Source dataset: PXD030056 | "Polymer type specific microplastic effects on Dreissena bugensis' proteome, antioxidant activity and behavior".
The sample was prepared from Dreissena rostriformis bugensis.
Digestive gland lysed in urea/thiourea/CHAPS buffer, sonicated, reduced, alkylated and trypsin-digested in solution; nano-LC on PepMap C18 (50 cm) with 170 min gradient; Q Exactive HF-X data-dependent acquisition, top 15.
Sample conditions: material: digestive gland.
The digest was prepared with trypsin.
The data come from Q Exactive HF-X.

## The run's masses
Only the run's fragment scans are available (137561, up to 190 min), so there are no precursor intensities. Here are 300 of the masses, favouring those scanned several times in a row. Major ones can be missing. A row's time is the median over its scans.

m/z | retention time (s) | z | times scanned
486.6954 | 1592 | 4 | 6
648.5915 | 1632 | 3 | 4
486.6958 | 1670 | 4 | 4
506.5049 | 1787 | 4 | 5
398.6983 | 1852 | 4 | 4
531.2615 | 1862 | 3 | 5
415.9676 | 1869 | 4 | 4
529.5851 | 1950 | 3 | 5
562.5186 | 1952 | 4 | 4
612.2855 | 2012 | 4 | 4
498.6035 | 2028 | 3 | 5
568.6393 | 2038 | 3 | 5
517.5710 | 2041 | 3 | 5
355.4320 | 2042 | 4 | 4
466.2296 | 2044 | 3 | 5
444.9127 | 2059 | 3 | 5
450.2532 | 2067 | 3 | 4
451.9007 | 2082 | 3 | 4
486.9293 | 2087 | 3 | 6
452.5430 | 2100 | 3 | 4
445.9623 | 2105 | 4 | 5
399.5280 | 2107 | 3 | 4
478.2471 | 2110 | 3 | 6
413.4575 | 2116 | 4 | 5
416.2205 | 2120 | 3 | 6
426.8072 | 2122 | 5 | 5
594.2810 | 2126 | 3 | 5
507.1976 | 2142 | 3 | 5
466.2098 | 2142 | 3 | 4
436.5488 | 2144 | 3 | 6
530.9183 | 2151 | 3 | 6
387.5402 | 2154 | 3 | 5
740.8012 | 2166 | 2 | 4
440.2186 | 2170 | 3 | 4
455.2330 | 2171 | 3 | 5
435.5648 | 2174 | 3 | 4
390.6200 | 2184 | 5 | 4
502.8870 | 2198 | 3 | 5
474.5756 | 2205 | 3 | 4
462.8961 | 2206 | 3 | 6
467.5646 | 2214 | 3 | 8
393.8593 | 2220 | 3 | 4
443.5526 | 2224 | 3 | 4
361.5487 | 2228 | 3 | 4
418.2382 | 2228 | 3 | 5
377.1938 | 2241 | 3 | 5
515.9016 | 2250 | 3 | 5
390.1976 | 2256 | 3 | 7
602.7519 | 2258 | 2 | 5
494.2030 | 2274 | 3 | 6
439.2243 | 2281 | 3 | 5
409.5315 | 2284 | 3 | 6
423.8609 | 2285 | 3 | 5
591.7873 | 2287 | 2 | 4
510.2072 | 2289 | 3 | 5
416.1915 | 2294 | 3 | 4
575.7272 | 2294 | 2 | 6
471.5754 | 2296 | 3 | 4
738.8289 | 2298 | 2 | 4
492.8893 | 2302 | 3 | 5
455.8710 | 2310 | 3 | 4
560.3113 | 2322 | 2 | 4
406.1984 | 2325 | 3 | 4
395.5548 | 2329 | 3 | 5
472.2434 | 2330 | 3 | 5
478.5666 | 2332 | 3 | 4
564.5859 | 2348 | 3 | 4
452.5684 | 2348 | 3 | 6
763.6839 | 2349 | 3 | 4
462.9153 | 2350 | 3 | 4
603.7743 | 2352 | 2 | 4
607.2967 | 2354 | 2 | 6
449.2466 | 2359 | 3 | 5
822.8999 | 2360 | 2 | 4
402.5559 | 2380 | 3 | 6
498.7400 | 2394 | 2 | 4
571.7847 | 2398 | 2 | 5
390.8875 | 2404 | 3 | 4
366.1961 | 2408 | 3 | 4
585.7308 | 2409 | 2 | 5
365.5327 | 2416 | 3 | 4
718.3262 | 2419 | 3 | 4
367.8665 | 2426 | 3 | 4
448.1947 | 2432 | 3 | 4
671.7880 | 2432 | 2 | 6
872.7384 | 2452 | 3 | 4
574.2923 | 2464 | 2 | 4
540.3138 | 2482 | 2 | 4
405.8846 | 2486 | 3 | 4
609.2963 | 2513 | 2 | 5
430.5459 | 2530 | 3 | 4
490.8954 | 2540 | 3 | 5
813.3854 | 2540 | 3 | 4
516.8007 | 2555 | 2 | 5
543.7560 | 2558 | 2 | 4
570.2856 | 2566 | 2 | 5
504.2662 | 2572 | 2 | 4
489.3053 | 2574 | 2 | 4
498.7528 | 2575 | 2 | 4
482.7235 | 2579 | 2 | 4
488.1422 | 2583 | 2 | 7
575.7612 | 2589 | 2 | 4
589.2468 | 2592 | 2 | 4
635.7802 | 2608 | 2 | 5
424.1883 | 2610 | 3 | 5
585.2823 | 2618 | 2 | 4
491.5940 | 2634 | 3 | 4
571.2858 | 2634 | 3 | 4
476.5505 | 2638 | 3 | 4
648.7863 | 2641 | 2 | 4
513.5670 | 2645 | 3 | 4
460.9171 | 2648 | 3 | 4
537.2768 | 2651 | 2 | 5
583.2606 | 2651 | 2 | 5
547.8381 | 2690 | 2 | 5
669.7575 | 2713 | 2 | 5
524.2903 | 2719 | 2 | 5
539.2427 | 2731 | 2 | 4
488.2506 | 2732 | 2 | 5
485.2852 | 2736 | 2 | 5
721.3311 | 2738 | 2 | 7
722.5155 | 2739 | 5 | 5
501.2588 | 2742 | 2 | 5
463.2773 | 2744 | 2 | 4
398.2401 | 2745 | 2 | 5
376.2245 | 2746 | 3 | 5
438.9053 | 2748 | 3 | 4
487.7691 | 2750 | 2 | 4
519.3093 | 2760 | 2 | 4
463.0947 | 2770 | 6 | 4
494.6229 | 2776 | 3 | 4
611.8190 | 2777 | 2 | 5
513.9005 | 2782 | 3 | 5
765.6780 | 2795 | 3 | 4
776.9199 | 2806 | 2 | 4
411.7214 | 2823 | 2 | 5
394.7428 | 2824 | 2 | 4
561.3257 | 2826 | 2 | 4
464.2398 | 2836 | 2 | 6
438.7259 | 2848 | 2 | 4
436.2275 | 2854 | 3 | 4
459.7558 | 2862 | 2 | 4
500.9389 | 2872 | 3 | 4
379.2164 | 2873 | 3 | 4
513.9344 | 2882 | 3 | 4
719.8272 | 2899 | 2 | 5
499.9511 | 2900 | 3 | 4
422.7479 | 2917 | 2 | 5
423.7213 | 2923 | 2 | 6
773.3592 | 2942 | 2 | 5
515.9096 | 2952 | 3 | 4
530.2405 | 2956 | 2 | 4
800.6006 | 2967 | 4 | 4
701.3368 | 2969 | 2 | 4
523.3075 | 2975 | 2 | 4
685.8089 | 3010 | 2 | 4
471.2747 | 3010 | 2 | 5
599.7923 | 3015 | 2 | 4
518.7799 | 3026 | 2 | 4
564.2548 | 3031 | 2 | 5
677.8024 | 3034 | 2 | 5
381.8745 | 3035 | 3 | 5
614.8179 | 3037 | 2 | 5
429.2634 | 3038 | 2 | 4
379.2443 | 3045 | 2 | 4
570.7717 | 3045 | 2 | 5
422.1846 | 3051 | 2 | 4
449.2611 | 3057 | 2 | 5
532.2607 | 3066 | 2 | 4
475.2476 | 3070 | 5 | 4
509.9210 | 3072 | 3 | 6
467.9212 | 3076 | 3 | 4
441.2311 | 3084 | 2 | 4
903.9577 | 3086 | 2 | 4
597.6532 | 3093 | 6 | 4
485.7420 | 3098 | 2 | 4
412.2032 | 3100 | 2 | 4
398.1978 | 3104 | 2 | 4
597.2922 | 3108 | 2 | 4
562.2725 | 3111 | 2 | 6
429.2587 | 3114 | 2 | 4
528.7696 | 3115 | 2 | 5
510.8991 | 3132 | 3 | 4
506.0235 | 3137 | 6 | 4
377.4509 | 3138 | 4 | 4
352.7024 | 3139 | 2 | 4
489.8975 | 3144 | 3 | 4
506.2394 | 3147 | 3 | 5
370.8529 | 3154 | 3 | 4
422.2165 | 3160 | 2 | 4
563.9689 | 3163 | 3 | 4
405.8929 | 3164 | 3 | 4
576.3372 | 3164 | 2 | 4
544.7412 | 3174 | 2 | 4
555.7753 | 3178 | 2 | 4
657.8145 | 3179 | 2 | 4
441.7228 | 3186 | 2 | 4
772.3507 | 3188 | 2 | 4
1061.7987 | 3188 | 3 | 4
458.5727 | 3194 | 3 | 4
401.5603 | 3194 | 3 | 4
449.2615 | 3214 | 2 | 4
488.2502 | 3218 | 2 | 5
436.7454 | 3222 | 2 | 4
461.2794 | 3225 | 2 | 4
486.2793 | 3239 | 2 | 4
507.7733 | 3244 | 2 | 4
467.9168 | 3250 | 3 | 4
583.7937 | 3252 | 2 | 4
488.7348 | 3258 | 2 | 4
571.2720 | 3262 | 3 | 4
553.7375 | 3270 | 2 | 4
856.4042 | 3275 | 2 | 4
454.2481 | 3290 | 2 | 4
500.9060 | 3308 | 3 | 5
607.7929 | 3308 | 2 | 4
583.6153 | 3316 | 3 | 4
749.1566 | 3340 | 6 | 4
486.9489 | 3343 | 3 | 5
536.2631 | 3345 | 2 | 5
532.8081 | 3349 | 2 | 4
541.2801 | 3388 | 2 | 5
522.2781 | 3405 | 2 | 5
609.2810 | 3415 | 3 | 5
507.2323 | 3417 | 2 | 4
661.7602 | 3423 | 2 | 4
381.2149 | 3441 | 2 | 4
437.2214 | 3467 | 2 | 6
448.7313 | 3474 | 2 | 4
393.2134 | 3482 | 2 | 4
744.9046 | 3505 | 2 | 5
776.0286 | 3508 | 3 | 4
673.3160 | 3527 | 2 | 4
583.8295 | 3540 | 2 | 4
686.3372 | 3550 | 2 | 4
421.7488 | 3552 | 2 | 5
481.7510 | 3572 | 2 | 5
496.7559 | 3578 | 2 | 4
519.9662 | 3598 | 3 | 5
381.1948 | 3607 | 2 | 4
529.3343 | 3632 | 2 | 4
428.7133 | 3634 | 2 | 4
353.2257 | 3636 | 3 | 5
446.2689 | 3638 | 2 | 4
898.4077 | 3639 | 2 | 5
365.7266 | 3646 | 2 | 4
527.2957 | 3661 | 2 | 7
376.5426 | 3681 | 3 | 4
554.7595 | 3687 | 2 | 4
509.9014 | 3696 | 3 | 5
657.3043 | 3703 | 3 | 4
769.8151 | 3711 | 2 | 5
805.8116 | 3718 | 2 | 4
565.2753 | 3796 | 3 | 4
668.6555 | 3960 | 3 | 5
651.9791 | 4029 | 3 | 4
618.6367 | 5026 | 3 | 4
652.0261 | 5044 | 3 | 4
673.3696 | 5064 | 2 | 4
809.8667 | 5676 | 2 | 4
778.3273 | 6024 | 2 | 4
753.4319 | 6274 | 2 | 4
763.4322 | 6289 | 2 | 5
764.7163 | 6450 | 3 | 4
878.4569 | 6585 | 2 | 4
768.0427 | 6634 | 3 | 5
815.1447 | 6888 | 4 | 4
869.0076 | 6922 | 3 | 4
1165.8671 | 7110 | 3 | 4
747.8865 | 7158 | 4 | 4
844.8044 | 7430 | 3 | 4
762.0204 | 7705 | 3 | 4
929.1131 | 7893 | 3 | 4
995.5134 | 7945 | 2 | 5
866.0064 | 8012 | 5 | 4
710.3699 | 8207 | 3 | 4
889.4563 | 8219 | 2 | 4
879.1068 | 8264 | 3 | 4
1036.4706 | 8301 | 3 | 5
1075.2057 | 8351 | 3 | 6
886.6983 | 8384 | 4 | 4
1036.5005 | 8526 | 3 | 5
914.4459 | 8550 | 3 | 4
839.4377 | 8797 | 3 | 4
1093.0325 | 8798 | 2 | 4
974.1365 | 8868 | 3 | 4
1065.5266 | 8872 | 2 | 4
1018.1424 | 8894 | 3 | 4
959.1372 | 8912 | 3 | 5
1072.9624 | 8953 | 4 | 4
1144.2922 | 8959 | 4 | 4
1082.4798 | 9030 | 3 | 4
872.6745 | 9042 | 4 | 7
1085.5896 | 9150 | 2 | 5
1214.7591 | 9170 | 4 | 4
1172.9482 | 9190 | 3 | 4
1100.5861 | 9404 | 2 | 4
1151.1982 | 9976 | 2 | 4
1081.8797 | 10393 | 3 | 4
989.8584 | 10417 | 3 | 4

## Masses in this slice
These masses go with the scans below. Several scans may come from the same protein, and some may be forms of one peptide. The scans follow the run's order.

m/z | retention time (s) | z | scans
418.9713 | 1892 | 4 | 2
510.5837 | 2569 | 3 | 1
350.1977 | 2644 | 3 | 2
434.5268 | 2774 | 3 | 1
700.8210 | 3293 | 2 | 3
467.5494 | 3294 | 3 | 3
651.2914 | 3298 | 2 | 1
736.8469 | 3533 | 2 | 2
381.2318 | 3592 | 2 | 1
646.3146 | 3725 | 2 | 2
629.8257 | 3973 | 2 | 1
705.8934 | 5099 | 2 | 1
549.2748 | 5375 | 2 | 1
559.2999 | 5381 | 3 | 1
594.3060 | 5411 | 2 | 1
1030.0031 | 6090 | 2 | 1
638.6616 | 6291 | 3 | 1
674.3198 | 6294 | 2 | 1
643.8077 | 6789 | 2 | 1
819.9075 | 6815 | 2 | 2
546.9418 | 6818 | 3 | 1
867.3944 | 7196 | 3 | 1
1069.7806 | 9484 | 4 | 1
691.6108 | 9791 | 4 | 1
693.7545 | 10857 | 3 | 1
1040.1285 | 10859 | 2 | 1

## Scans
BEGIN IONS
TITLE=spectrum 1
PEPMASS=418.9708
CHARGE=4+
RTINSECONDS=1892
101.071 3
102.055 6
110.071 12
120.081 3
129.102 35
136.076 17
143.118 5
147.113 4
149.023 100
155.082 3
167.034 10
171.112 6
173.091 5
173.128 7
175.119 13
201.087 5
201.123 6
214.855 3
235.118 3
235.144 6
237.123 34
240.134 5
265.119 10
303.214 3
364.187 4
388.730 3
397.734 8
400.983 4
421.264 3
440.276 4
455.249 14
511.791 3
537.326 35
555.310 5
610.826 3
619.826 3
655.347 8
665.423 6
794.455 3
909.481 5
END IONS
Best candidate: TYVAESLDEKPHKR (firm)
From: Arrestin C-terminal-like domain-containing protein (DPMN_134151, A0A9D4FWQ1, Dreissena polymorpha)
Peak annotations:
- y4, 537.33
- a2, 237.12
- Imm-Y, 136.08
- y7²⁺, 455.25
- y1, 175.12
- Imm-H, 110.07
- b2, 265.12
- y6²⁺, 397.73
- y11²⁺, 655.35
- SL-CO internal, 173.13
- SL internal, 201.12
- y5, 665.42
- Imm-E, 102.06
- VA internal, 171.11
- VA-CO internal, 143.12
- y9²⁺, 555.31
- AE-CO internal, 173.09
- AE internal, 201.09
- y3, 440.28
- b3, 364.19
- y8²⁺, 511.79
- y6-H2O²⁺, 388.73
- PH internal, 235.12
- y2, 303.21
- y10²⁺, 619.83
- y10-H2O²⁺, 610.83

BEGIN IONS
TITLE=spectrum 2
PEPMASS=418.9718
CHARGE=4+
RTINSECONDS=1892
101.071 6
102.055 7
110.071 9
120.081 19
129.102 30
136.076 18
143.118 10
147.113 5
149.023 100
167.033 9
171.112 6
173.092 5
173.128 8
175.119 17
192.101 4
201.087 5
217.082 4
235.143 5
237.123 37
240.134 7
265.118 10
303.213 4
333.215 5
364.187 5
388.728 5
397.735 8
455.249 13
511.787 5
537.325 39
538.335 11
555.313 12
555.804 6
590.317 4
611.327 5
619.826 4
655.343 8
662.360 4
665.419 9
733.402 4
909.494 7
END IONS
Same precursor as scan 1 and at about the same time. Recurring here: scan 1's y2, y4, y5, y6²⁺, y7²⁺, y8²⁺, y10²⁺ and y11²⁺.
Best candidate: TYVAESLDEKPHKR (firm)
From: Arrestin C-terminal-like domain-containing protein (DPMN_134151, A0A9D4FWQ1, Dreissena polymorpha)
Peak annotations:
- y4, 537.33
- a2, 237.12
- Imm-Y, 136.08
- y1, 175.12
- y7²⁺, 455.25
- VA-CO internal, 143.12
- b2, 265.12
- Imm-H, 110.07
- y5, 665.42
- y11²⁺, 655.34
- y6²⁺, 397.74
- Imm-E, 102.06
- y7, 909.49
- VA internal, 171.11
- b3, 364.19
- AE-CO internal, 173.09
- AE internal, 201.09
- y5²⁺, 333.22
- y8²⁺, 511.79
- y6-H2O²⁺, 388.73
- y10²⁺, 619.83
- ES internal, 217.08
- y2, 303.21

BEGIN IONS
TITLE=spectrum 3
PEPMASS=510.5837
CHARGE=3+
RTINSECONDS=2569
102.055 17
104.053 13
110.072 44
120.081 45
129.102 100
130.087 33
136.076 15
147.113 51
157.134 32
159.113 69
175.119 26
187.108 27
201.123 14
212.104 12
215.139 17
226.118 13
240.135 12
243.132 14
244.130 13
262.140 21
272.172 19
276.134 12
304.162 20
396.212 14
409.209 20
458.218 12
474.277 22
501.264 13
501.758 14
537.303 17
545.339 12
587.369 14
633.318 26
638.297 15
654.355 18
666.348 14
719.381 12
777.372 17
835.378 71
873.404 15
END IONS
Best candidate: VGPGQGEWHYDRK at M+1 (tentative) or TVC(+57.02)TNYHRDHVK (speculative)
From: Ferritin (DPMN_109292, A0A9D4KAD2, Dreissena polymorpha), if the peptide is right
Peak annotations, assuming the first:
- a2, 129.10
- y1, 147.11
- Imm-H, 110.07
- y1-NH3, 130.09
- Imm-E, 102.06
- Imm-Y, 136.08
- y10²⁺, 638.30
- GPG internal, 212.10
- y11³⁺, 458.22

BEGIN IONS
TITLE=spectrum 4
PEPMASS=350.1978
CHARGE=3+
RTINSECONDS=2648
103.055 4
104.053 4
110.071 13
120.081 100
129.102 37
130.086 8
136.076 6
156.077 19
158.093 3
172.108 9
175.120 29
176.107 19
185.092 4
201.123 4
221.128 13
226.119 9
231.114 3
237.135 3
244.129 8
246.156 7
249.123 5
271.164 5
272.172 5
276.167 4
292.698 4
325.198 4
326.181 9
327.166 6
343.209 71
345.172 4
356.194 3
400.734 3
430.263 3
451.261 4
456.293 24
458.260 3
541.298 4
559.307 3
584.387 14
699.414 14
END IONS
Best candidate: unknown

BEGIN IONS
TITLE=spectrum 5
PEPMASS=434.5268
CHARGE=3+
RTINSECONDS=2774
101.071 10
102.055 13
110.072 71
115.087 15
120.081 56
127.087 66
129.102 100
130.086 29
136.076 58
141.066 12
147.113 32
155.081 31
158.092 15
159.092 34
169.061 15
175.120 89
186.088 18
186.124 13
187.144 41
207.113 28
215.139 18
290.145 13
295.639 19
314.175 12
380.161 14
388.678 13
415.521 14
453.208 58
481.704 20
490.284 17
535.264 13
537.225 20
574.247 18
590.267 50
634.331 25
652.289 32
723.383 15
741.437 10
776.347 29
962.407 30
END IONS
Best candidate: GPGQGEWHYDR (firm)
From: Ferritin (DPMN_109292, A0A9D4KAD2, Dreissena polymorpha)
Peak annotations:
- y1, 175.12
- Imm-H, 110.07
- a2, 127.09
- Imm-Y, 136.08
- y3, 453.21
- y4, 590.27
- Imm-W, 159.09
- b2, 155.08
- y7, 962.41
- y5, 776.35
- y8-NH3²⁺, 537.23
- y7²⁺, 481.70
- y4²⁺, 295.64
- GQ internal, 186.09
- y9²⁺, 574.25
- y1-NH3, 158.09
- b5-NH3, 380.16
- y10³⁺, 415.52
- Imm-E, 102.06
- y5²⁺, 388.68
- y2, 290.15
- Imm-Q, 101.07

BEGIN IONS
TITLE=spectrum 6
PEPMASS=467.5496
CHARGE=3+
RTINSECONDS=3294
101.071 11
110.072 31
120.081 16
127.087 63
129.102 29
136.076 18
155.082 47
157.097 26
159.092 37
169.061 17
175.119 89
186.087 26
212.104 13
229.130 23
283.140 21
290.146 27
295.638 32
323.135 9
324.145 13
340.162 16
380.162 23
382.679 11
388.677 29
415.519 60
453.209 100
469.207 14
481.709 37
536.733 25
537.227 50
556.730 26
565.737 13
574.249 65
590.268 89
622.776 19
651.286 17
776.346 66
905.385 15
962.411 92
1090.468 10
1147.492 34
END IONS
Against scan 5, the neutral mass is about 99.07 Da heavier. Recurring here: scan 5's y4, y4²⁺, y5, y5²⁺, y7, y7²⁺, y9²⁺ and y10³⁺.
Best candidate: VGPGQGEWHYDR (firm)
From: Ferritin (DPMN_109292, A0A9D4KAD2, Dreissena polymorpha)
Peak annotations:
- y3, 453.21
- y7, 962.41
- y4, 590.27
- y1, 175.12
- y5, 776.35
- y9²⁺, 574.25
- GP-CO internal, 127.09
- y10³⁺, 415.52
- y8-NH3²⁺, 537.23
- GP internal, 155.08
- Imm-W, 159.09
- y7²⁺, 481.71
- y9, 1147.49
- y4²⁺, 295.64
- Imm-H, 110.07
- y5²⁺, 388.68
- a2, 129.10
- y2, 290.15
- GQ internal, 186.09
- b2, 157.10
- y8-H2O²⁺, 536.73
- y5-NH3²⁺, 380.16
- PGQ internal, 283.14
- y10²⁺, 622.78
- Imm-Y, 136.08
- y11²⁺, 651.29
- GPGQ internal, 340.16
- y6, 905.39
- PGQGE internal, 469.21
- y9-NH3²⁺, 565.74
- WH internal, 324.15
- GPG internal, 212.10
- Imm-Q, 101.07
- y8, 1090.47

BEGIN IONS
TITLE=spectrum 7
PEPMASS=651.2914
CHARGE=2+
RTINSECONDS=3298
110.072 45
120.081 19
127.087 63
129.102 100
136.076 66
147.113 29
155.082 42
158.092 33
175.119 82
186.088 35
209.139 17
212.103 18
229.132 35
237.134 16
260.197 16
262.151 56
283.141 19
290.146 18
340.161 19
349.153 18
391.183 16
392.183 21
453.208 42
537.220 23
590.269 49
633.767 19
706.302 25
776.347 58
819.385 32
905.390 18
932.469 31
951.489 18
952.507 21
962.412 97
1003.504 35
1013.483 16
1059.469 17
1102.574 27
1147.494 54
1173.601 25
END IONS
The same neutral mass as scan 5, at another charge, but 9 min later. Recurring here: scan 5's b2, y1, y2, y3, y4, y5 and y7.
Best candidate: GPGQGEWHYDR (good)
From: Ferritin (DPMN_109292, A0A9D4KAD2, Dreissena polymorpha)
Peak annotations:
- y7, 962.41
- y1, 175.12
- Imm-Y, 136.08
- a2, 127.09
- y5, 776.35
- y9, 1147.49
- y4, 590.27
- Imm-H, 110.07
- y3, 453.21
- b2, 155.08
- GQ internal, 186.09
- y1-NH3, 158.09
- y8-NH3²⁺, 537.22
- PGQ internal, 283.14
- b4, 340.16
- y2, 290.15
- b3, 212.10
- y6, 905.39

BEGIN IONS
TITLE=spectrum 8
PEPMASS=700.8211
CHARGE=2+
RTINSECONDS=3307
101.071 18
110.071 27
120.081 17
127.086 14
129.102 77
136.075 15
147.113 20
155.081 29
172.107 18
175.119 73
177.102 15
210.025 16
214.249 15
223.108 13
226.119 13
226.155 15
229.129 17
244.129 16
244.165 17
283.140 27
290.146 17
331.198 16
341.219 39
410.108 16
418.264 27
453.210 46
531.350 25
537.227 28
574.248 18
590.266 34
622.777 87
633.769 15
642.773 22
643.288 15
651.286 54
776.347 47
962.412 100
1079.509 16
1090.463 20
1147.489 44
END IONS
Same neutral mass as scan 6, in a different charge state and at about the same time. Recurring here: that scan's y4, y5, y7, y8, y9, y9²⁺, y10²⁺ and y11²⁺.
Best candidate: VGPGQGEWHYDR (firm)
From: Ferritin (DPMN_109292, A0A9D4KAD2, Dreissena polymorpha)
Peak annotations:
- y7, 962.41
- y10²⁺, 622.78
- a2, 129.10
- y1, 175.12
- y11²⁺, 651.29
- y5, 776.35
- y3, 453.21
- y9, 1147.49
- y4, 590.27
- GP internal, 155.08
- y8-NH3²⁺, 537.23
- Imm-H, 110.07
- PGQ internal, 283.14
- y11-NH3²⁺, 642.77
- y8, 1090.46
- Imm-Q, 101.07
- y9²⁺, 574.25
- y2, 290.15
- Imm-Y, 136.08
- a3, 226.16
- GP-CO internal, 127.09

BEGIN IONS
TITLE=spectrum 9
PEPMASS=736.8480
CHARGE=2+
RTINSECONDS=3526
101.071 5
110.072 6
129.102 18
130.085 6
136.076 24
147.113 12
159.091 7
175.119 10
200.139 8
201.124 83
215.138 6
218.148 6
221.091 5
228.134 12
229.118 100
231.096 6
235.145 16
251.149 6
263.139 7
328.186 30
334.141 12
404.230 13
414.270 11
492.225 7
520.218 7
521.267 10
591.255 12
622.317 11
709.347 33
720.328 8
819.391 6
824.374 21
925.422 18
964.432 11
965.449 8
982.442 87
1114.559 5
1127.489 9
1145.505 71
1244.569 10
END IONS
Best candidate: DIVYGTDSTTSSAR (firm)
From: a variant or close relative of Carboxylesterase type B domain-containing protein (DPMN_055704, A0A9D4CT56, Dreissena polymorpha)
Peak annotations:
- b2, 229.12
- y10, 982.44
- a2, 201.12
- y11, 1145.51
- y7, 709.35
- b3, 328.19
- Imm-Y, 136.08
- y8, 824.37
- y9, 925.42
- VY-CO internal, 235.15
- y6, 622.32
- y10-H2O, 964.43
- y1, 175.12
- y5, 521.27
- y12, 1244.57
- y11-H2O, 1127.49
- VY internal, 263.14
- YG internal, 221.09

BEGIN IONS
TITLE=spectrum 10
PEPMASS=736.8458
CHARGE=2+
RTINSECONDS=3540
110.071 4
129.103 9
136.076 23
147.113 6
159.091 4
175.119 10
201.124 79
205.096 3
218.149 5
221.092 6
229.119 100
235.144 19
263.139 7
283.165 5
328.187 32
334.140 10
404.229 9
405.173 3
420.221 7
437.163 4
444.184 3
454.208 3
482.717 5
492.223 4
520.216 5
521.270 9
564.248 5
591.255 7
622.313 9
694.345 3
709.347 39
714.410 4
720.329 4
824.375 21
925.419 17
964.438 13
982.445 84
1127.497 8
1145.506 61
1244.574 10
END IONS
The same precursor as scan 9 and at about the same time. Recurring here: scan 9's y5, y6, y7, y8, y9, y10, y11 and y12.
Best candidate: DIVYGTDSTTSSAR (firm)
From: a variant or close relative of Carboxylesterase type B domain-containing protein (DPMN_055704, A0A9D4CT56, Dreissena polymorpha)
Peak annotations:
- b2, 229.12
- y10, 982.45
- a2, 201.12
- y11, 1145.51
- y7, 709.35
- b3, 328.19
- Imm-Y, 136.08
- y8, 824.38
- VY-CO internal, 235.14
- y9, 925.42
- y10-H2O, 964.44
- y12, 1244.57
- y1, 175.12
- y6, 622.31
- y5, 521.27
- y11-H2O, 1127.50
- y4, 420.22
- VY internal, 263.14
- YG internal, 221.09
- y11-H2O²⁺, 564.25
- y10-H2O²⁺, 482.72
- YGTD internal, 437.16
- y9-H2O²⁺, 454.21

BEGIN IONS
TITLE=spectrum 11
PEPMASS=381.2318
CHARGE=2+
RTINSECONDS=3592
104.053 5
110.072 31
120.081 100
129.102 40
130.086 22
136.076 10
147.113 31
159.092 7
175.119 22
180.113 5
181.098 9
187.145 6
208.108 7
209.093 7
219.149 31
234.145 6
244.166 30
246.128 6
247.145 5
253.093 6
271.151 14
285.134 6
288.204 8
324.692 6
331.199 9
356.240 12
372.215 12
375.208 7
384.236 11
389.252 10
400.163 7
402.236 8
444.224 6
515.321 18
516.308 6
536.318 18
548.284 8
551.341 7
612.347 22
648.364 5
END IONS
Best candidate: FVIASPK (firm)
From: Carboxylesterase type B domain-containing protein (DPMN_055704, A0A9D4CT56, Dreissena polymorpha)
Peak annotations:
- Imm-F, 120.08
- y1-H2O, 129.10
- a2, 219.15
- y1, 147.11
- y2, 244.17
- y1-NH3, 130.09
- y5, 515.32
- y3, 331.20
- y4, 402.24
- b2, 247.15

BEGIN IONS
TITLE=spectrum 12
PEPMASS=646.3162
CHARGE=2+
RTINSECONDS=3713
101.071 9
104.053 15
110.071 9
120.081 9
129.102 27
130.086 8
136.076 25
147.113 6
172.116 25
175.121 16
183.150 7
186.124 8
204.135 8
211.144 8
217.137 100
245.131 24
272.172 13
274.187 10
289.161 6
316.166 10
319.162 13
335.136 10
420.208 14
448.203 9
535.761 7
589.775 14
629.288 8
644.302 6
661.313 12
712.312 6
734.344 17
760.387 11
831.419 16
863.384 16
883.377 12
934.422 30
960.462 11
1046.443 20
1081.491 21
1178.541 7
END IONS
Best candidate: IPFAESTAGENR (firm)
From: Carboxylesterase type B domain-containing protein (DPMN_055704, A0A9D4CT56, Dreissena polymorpha)
Peak annotations:
- y9, 934.42
- y10, 1081.49
- y7, 734.34
- y8, 863.38
- y1, 175.12
- y11²⁺, 589.78
- PFA internal, 316.17
- Imm-F, 120.08
- b2, 211.14
- a2, 183.15
- y11, 1178.54
- y2, 289.16

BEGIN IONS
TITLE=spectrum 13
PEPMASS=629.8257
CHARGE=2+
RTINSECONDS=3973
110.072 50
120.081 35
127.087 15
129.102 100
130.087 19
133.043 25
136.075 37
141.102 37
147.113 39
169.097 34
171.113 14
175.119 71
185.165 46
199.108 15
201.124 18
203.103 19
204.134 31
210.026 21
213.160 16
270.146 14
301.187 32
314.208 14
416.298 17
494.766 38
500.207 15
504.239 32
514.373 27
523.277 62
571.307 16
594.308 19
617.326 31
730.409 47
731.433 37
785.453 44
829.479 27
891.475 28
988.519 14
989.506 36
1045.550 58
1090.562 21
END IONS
Best candidate: APTC(+57.02)VLINADGK (firm)
From: Heat shock protein 70 (DPMN_170186, A0A9D4ICP0, Dreissena polymorpha)
Peak annotations:
- y1-H2O, 129.10
- y7, 730.41
- y1, 147.11
- a2, 141.10
- y9, 989.51
- b2, 169.10
- y5, 504.24
- y6, 617.33
- y2, 204.13
- y8, 829.48
- Imm-C(cam), 133.04
- y10, 1090.56
- y11²⁺, 594.31
- y1-NH3, 130.09
- b3, 270.15

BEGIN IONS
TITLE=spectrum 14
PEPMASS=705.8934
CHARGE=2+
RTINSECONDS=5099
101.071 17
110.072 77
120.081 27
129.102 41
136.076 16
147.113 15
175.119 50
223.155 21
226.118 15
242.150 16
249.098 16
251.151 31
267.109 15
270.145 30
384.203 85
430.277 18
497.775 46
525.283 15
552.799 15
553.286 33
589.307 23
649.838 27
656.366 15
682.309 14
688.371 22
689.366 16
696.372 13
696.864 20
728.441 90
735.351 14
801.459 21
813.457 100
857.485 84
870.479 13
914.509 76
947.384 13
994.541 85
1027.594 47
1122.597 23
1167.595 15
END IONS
Best candidate: VFHLTPLLSNNR (good)
From: Arrestin C-terminal-like domain-containing protein (DPMN_134151, A0A9D4FWQ1, Dreissena polymorpha)
Peak annotations:
- y7, 813.46
- b3, 384.20
- Imm-H, 110.07
- y8, 914.51
- y1, 175.12
- y9, 1027.59
- Imm-F, 120.08
- y11²⁺, 656.37

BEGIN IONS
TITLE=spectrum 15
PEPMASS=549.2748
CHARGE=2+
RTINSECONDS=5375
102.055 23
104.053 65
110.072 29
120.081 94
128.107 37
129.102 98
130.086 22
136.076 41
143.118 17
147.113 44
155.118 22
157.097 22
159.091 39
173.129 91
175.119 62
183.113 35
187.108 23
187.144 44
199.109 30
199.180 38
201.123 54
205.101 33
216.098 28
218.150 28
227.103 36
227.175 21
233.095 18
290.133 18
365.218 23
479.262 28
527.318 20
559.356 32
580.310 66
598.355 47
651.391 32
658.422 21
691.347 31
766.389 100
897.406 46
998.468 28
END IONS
Best candidate: VTMWTNFAK (firm)
From: Carboxylesterase type B domain-containing protein (DPMN_055704, A0A9D4CT56, Dreissena polymorpha)
Peak annotations:
- y6, 766.39
- y1-H2O, 129.10
- Imm-F, 120.08
- a2, 173.13
- y5, 580.31
- Imm-M, 104.05
- b2, 201.12
- y1, 147.11
- Imm-W, 159.09
- b2-H2O, 183.11
- TM-CO internal, 205.10
- y2, 218.15
- TN internal, 216.10
- y4, 479.26
- y3, 365.22
- y1-NH3, 130.09
- TM internal, 233.10

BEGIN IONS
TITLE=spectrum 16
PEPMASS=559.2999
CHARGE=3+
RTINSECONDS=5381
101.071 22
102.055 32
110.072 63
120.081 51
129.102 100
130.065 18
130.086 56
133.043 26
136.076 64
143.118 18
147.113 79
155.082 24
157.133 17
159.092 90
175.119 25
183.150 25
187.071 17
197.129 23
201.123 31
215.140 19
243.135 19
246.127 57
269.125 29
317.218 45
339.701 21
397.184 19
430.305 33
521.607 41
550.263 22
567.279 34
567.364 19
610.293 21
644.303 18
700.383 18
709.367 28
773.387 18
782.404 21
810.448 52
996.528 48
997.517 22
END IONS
Best candidate: LPGNQGLWDQHLGIK (firm)
From: Carboxylesterase type B domain-containing protein (DPMN_055704, A0A9D4CT56, Dreissena polymorpha)
Peak annotations:
- y1-H2O, 129.10
- Imm-W, 159.09
- y1, 147.11
- Imm-H, 110.07
- y1-NH3, 130.09
- y7, 810.45
- y8, 996.53
- y3, 317.22
- y14³⁺, 521.61
- y4, 430.31
- PGN internal, 269.13
- a2, 183.15
- PG internal, 155.08
- b6-NH3, 550.26
- Imm-Q, 101.07
- y6-NH3²⁺, 339.70
- PGNQ internal, 397.18
- y5, 567.36

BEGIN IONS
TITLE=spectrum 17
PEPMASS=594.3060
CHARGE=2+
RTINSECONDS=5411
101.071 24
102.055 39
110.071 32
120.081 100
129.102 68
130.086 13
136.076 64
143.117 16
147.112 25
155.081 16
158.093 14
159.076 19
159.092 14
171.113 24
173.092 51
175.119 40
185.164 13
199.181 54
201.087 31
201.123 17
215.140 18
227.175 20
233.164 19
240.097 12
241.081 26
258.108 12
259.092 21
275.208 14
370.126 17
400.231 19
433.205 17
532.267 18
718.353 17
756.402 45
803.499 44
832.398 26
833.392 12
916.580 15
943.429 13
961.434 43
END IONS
Best candidate: LLENWVEER (firm)
From: Sperm-associated antigen 8 (DPMN_103702, A0A9D4HAJ6, Dreissena polymorpha)
Peak annotations:
- a2, 199.18
- y7, 961.43
- y1, 175.12
- Imm-E, 102.06
- y6, 832.40
- b2, 227.18
- y4, 532.27
- y3, 433.21
- y5, 718.35
- Imm-W, 159.09
- y1-NH3, 158.09
- y7-H2O, 943.43

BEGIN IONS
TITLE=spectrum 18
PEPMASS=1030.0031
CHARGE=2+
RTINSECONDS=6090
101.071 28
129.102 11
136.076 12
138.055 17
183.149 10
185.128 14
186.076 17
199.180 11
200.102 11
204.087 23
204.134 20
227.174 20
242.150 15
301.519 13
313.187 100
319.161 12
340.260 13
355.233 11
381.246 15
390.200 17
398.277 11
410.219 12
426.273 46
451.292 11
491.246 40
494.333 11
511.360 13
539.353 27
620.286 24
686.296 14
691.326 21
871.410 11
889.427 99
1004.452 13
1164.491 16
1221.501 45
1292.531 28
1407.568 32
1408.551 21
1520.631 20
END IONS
Best candidate: IAQLLLDAGC(+57.02)DPTAETADGK (firm)
From: Uncharacterized protein (DPMN_097160, A0A9D4L9S9, Dreissena polymorpha)
Peak annotations:
- b3, 313.19
- y9, 889.43
- b4, 426.27
- y12, 1221.50
- y5, 491.25
- y14, 1407.57
- y13, 1292.53
- Imm-Q, 101.07
- b5, 539.35
- y6, 620.29
- y7, 691.33
- y2, 204.13
- LL internal, 227.17
- y4, 390.20
- y11, 1164.49
- QL internal, 242.15
- b2, 185.13
- LLL internal, 340.26
- y10, 1004.45
- a5, 511.36
- y3, 319.16
- y1-H2O, 129.10
- AQ internal, 200.10
- LL-CO internal, 199.18
- a4, 398.28
- QLL internal, 355.23
- y9-H2O, 871.41

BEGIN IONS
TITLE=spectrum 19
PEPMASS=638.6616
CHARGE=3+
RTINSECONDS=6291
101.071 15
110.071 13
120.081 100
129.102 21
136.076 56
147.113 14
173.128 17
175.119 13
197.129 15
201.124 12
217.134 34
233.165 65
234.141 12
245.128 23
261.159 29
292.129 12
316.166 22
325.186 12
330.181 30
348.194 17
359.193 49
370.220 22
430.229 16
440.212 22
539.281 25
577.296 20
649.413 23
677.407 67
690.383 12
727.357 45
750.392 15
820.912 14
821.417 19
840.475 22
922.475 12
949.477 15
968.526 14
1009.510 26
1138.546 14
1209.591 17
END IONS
Best candidate: FLSIPFAESTAGENRFK (firm)
From: Carboxylesterase type B domain-containing protein (DPMN_055704, A0A9D4CT56, Dreissena polymorpha)
Peak annotations:
- Imm-F, 120.08
- a2, 233.17
- y13²⁺, 727.36
- y3-NH3²⁺, 217.13
- b3-H2O, 330.18
- b2, 261.16
- y9, 1009.51
- PF internal, 245.13
- PFA internal, 316.17
- y1-H2O, 129.10
- y7, 821.42
- b3, 348.19
- LS-CO internal, 173.13
- y11, 1209.59
- y6, 750.39
- y1, 147.11
- y10, 1138.55
- LS internal, 201.12
- y8, 922.48

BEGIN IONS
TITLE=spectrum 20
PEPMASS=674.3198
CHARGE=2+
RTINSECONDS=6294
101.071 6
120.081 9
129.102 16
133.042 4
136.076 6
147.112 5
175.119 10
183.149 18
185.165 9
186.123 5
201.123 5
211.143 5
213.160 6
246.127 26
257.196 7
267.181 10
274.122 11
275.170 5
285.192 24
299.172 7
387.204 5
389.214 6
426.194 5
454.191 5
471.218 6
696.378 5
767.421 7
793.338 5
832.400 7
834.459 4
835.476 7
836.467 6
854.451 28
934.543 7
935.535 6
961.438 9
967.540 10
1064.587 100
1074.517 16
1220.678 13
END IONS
Compared with scan 17, this peptide measures about 160.03 Da heavier. Shared peaks include that scan's y1, y6 and y7. Shifted by that mass: scan 17's b2 to 387.20 (b3 here).
Best candidate: C(+57.02)LLENWVEER (good)
From: Sperm-associated antigen 8 (DPMN_103702, A0A9D4HAJ6, Dreissena polymorpha)
Peak annotations:
- a2, 246.13
- y8, 1074.52
- b2, 274.12
- y1, 175.12
- y7, 961.44
- y6, 832.40
- b3, 387.20
- a1, 133.04
Further peaks fit a co-eluting peptide: KGVPISAFIFGGR/2 at m/z 674.89, with b2 186.12, b3 285.19, y6 696.38, y7 767.42, y8 854.45, y9 967.54, y10 1064.59, y12 1220.68

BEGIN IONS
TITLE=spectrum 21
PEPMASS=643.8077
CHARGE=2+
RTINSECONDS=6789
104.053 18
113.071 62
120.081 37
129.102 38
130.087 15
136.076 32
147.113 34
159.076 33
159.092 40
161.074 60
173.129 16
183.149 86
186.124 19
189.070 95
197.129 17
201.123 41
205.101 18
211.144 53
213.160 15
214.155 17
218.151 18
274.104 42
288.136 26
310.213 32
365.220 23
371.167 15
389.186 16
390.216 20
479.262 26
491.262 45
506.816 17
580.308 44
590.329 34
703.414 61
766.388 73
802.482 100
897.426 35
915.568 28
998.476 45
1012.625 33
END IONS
Best candidate: GMVTMWTNFAK at M+1 (firm)
From: Carboxylesterase type B domain-containing protein (DPMN_055704, A0A9D4CT56, Dreissena polymorpha)
Peak annotations:
- b2, 189.07
- y6, 766.39
- a2, 161.07
- y8, 998.48
- y5, 580.31
- y2-NH3, 201.12
- Imm-W, 159.09
- y1-H2O, 129.10
- Imm-F, 120.08
- y7, 897.43
- y1, 147.11
- b3, 288.14
- y4, 479.26
- y3, 365.22
- y2, 218.15
- Imm-M, 104.05
- b4, 389.19
- y1-NH3, 130.09

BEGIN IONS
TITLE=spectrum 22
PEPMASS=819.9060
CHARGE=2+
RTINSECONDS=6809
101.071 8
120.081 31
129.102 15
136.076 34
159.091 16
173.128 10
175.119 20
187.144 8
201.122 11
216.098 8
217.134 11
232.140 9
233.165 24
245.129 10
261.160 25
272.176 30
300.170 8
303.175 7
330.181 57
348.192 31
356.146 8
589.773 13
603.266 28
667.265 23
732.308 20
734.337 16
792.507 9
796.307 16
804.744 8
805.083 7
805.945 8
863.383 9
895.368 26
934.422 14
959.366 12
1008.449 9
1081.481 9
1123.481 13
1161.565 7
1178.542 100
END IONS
Compared with scan 19, this peptide measures about 275.17 Da lighter. Recurring here: that scan's b2 and b3. Shifted by that mass, divided by the ion's charge: that scan's y9 to 734.34 (y7 here), y10 to 863.38 (y8 here), y11 to 934.42 (y9 here), y13²⁺ to 589.77 (y11²⁺ here).
Best candidate: FLSIPFAESTAGENR (firm)
From: Carboxylesterase type B domain-containing protein (DPMN_055704, A0A9D4CT56, Dreissena polymorpha)
Peak annotations:
- y11, 1178.54
- b3-H2O, 330.18
- Imm-F, 120.08
- b3, 348.19
- b2, 261.16
- a2, 233.17
- y1, 175.12
- y7, 734.34
- y9, 934.42
- y11²⁺, 589.77
- PF-CO internal, 217.13
- LS internal, 201.12
- LS-CO internal, 173.13
- PF internal, 245.13
- y8, 863.38
- y10, 1081.48

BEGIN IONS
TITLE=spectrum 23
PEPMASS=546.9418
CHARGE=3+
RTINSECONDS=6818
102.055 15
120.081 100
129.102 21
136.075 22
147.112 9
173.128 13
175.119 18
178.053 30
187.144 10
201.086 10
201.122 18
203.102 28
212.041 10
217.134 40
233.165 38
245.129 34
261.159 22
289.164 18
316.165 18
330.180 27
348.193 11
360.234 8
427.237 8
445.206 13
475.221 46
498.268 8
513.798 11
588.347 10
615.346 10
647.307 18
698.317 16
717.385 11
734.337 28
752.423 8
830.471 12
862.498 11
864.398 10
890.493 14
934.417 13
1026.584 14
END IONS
The same neutral mass as scan 22, at another charge and at about the same time. Shared peaks include that scan's b2, b3, y1, y7 and y9.
Best candidate: FLSIPFAESTAGENR (firm)
From: Carboxylesterase type B domain-containing protein (DPMN_055704, A0A9D4CT56, Dreissena polymorpha)
Peak annotations:
- Imm-F, 120.08
- y4, 475.22
- PF-CO internal, 217.13
- a2, 233.17
- PF internal, 245.13
- y7, 734.34
- b3-H2O, 330.18
- b2, 261.16
- y6, 647.31
- y1, 175.12
- LS internal, 201.12
- y2, 289.16
- PFA internal, 316.17
- Imm-E, 102.06
- y9, 934.42
- PFAE internal, 445.21
- LS-CO internal, 173.13
- b3, 348.19
- AE internal, 201.09

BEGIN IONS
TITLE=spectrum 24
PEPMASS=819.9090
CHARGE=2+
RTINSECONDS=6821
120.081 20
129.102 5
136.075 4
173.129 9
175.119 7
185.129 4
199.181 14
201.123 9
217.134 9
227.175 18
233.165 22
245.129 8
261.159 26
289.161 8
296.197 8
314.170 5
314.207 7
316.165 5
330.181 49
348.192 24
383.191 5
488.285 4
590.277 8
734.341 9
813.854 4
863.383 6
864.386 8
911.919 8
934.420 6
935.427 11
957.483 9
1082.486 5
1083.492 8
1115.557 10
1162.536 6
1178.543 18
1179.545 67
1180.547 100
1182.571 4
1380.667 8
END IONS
The same neutral mass as scan 23, at another charge and at about the same time. The peaks in common include that scan's b2, b3, y1, y2, y7 and y9.
Best candidate: FLSIPFAESTAGENR (firm)
From: Carboxylesterase type B domain-containing protein (DPMN_055704, A0A9D4CT56, Dreissena polymorpha)
Peak annotations:
- b3-H2O, 330.18
- b2, 261.16
- b3, 348.19
- a2, 233.17
- Imm-F, 120.08
- y11, 1178.54
- y7, 734.34
- LSI-H2O internal, 296.20
- y2, 289.16
- LSI internal, 314.21
- y1, 175.12
- y9, 934.42
- y8, 863.38
- PFA internal, 316.17

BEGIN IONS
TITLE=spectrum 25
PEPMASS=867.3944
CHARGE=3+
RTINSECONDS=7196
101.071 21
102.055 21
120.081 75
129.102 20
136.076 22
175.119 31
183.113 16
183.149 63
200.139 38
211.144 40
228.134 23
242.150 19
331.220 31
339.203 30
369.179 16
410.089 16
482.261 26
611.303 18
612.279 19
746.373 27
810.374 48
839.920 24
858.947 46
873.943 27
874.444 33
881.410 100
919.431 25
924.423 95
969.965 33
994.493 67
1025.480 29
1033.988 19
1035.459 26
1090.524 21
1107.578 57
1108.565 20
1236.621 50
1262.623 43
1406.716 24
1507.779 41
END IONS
Best candidate: C(+57.02)TVADLESEEGFPIQPSQTGFC(+57.02)K (tentative)
From: Arrestin C-terminal-like domain-containing protein (DPMN_134151, A0A9D4FWQ1, Dreissena polymorpha), if the peptide is right
Peak annotations:
- y8, 924.42
- Imm-F, 120.08
- y11, 1262.62
- y9-NH3, 1035.46
- Imm-E, 102.06
- Imm-Q, 101.07
- y1-H2O, 129.10
- y5, 612.28
Further peaks fit a co-eluting peptide: QVTGLELIASENFASR/2 at m/z 867.95, with y1 175.12, b2 228.13, y7 810.37, y8 881.41, y9 994.49, y10 1107.58, y11 1236.62, y14 1507.78

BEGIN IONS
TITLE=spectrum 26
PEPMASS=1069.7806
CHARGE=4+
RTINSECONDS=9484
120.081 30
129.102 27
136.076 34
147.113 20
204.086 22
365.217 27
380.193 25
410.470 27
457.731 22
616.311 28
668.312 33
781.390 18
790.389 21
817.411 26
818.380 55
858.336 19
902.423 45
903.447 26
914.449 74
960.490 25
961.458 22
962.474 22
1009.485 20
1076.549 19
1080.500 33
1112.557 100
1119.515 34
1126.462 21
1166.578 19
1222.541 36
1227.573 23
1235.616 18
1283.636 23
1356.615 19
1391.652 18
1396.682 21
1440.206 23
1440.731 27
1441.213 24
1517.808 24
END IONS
Best candidate: LGPNAYPFFFELPPNAPASVTLQPAPGDTGKPC(+57.02)GVDYELK at M+1 (tentative) or LGPNAYPFFFELPPN(+0.98)APASVTLQPAPGDTGKPC(+57.02)GVDYELK (speculative)
From: Arrestin C-terminal-like domain-containing protein (DPMN_134151, A0A9D4FWQ1, Dreissena polymorpha), if the peptide is right
Peak annotations, assuming the first:
- y15²⁺, 818.38
- y17²⁺, 902.42
- Imm-Y, 136.08
- y9, 1080.50
- Imm-F, 120.08
- b6, 616.31
- y1-H2O, 129.10
- PPNA internal, 380.19
- y28³⁺, 960.49
- y28²⁺, 1440.21
- b12, 1396.68
- y1, 147.11
- y22²⁺, 1166.58
- PFFFEL internal, 781.39

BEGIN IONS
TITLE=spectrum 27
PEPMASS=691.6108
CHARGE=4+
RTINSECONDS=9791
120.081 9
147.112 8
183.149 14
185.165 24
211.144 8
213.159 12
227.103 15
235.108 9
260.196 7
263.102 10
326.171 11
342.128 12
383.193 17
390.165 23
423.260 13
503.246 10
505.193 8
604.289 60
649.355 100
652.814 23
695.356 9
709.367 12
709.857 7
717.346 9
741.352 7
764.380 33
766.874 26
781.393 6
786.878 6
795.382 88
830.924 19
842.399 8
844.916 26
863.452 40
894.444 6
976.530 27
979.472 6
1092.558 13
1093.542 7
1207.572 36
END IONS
Best candidate: DFIDHLTHIDPIDGVVLVDPEYLK (firm)
From: Arrestin C-terminal-like domain-containing protein (DPMN_134151, A0A9D4FWQ1, Dreissena polymorpha)
Peak annotations:
- y5, 649.36
- b14²⁺, 795.38
- b10²⁺, 604.29
- y7, 863.45
- b10, 1207.57
- y6, 764.38
- y8, 976.53
- b13²⁺, 766.87
- b15²⁺, 844.92
- VL-CO internal, 185.17
- PEY internal, 390.17
- b11²⁺, 652.81
- PIDG internal, 383.19
- PE internal, 227.10
- PI-CO internal, 183.15
- b9, 1092.56
- y3, 423.26
- DPE internal, 342.13
- b12²⁺, 709.37
- VL internal, 213.16
- IDP internal, 326.17
- PEYL internal, 503.25
- b2, 263.10
- Imm-F, 120.08
- a2, 235.11
- y1, 147.11
- PI internal, 211.14
- b7, 842.40
- DPEY internal, 505.19
- y2, 260.20
- b6, 741.35
- b16²⁺, 894.44
- b8, 979.47

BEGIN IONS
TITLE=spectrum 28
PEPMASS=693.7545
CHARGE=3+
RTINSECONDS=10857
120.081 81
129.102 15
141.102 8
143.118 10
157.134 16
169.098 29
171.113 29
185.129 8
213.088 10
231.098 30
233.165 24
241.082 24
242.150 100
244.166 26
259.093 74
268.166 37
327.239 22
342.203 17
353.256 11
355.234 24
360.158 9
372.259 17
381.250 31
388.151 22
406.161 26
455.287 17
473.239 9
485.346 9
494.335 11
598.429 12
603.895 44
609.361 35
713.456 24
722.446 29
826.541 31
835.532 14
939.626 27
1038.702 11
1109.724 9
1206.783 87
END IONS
Best candidate: unidentified

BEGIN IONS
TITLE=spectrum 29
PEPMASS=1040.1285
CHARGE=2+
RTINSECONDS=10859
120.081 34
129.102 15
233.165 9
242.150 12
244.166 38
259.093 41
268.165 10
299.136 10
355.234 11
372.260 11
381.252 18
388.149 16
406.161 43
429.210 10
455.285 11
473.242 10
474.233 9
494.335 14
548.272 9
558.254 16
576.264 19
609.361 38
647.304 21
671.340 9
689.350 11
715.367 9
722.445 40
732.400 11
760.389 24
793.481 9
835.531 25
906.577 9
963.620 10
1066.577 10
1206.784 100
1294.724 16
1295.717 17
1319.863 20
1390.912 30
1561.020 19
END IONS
Best candidate: unknown

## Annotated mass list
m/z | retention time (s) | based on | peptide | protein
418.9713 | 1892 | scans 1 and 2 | TYVAESLDEKPHKR | Arrestin C-terminal-like domain-containing protein (A0A9D4FWQ1)
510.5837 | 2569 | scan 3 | VGPGQGEWHYDRK at M+1 (only a guess) | Ferritin (A0A9D4KAD2), if the peptide is right
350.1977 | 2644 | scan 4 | not assigned | -
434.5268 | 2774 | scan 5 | GPGQGEWHYDR | Ferritin (A0A9D4KAD2)
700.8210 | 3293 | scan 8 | VGPGQGEWHYDR | Ferritin (A0A9D4KAD2)
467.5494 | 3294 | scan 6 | VGPGQGEWHYDR | Ferritin (A0A9D4KAD2)
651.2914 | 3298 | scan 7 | GPGQGEWHYDR | Ferritin (A0A9D4KAD2)
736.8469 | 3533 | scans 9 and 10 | DIVYGTDSTTSSAR | a variant or close relative of Carboxylesterase type B domain-containing protein (A0A9D4CT56)
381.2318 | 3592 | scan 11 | FVIASPK | Carboxylesterase type B domain-containing protein (A0A9D4CT56)
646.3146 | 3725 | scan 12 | IPFAESTAGENR | Carboxylesterase type B domain-containing protein (A0A9D4CT56)
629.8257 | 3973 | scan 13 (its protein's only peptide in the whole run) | APTC(+57.02)VLINADGK | Heat shock protein 70 (A0A9D4ICP0) (rests on one peptide)
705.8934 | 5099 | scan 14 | VFHLTPLLSNNR | Arrestin C-terminal-like domain-containing protein (A0A9D4FWQ1)
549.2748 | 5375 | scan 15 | VTMWTNFAK | Carboxylesterase type B domain-containing protein (A0A9D4CT56)
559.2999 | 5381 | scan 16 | LPGNQGLWDQHLGIK | Carboxylesterase type B domain-containing protein (A0A9D4CT56)
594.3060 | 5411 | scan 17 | LLENWVEER | Sperm-associated antigen 8 (A0A9D4HAJ6)
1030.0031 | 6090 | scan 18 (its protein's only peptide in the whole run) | IAQLLLDAGC(+57.02)DPTAETADGK | Uncharacterized protein (A0A9D4L9S9) (rests on one peptide)
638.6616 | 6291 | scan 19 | FLSIPFAESTAGENRFK | Carboxylesterase type B domain-containing protein (A0A9D4CT56)
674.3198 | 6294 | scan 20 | C(+57.02)LLENWVEER | Sperm-associated antigen 8 (A0A9D4HAJ6)
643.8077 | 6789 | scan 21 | GMVTMWTNFAK at M+1 | Carboxylesterase type B domain-containing protein (A0A9D4CT56)
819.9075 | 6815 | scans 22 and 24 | FLSIPFAESTAGENR | Carboxylesterase type B domain-containing protein (A0A9D4CT56)
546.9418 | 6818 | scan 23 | FLSIPFAESTAGENR | Carboxylesterase type B domain-containing protein (A0A9D4CT56)
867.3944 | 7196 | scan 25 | C(+57.02)TVADLESEEGFPIQPSQTGFC(+57.02)K (uncertain) | Arrestin C-terminal-like domain-containing protein (A0A9D4FWQ1), if the peptide is right
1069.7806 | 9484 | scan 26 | LGPNAYPFFFELPPNAPASVTLQPAPGDTGKPC(+57.02)GVDYELK at M+1 (uncertain) | Arrestin C-terminal-like domain-containing protein (A0A9D4FWQ1), if the peptide is right
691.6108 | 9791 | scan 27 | DFIDHLTHIDPIDGVVLVDPEYLK | Arrestin C-terminal-like domain-containing protein (A0A9D4FWQ1)
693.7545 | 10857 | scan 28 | not assigned | -
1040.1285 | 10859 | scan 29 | not assigned | -

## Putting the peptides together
- Scans 1, 2, 14 and 27: 3 peptides of Arrestin C-terminal-like domain-containing protein (DPMN_134151, A0A9D4FWQ1, Dreissena polymorpha). These scans cover residues 28-51, 150-163 and 276-287 of its 419 residues. Scans 25 and 26 may belong here too.
- Scans 5, 6, 7 and 8: 2 peptides of Ferritin (DPMN_109292, A0A9D4KAD2, Dreissena polymorpha). These scans cover residues 156-167 of its 171 residues. Scan 3 may belong here too.
- Scans 9, 10, 11, 12, 15, 16, 19, 21, 22, 23 and 24: 8 peptides of Carboxylesterase type B domain-containing protein (DPMN_055704, A0A9D4CT56, Dreissena polymorpha) or of its close relatives.
- Scans 17 and 20: 2 peptides of Sperm-associated antigen 8 (DPMN_103702, A0A9D4HAJ6, Dreissena polymorpha). These scans cover residues 20-29 of its 203 residues.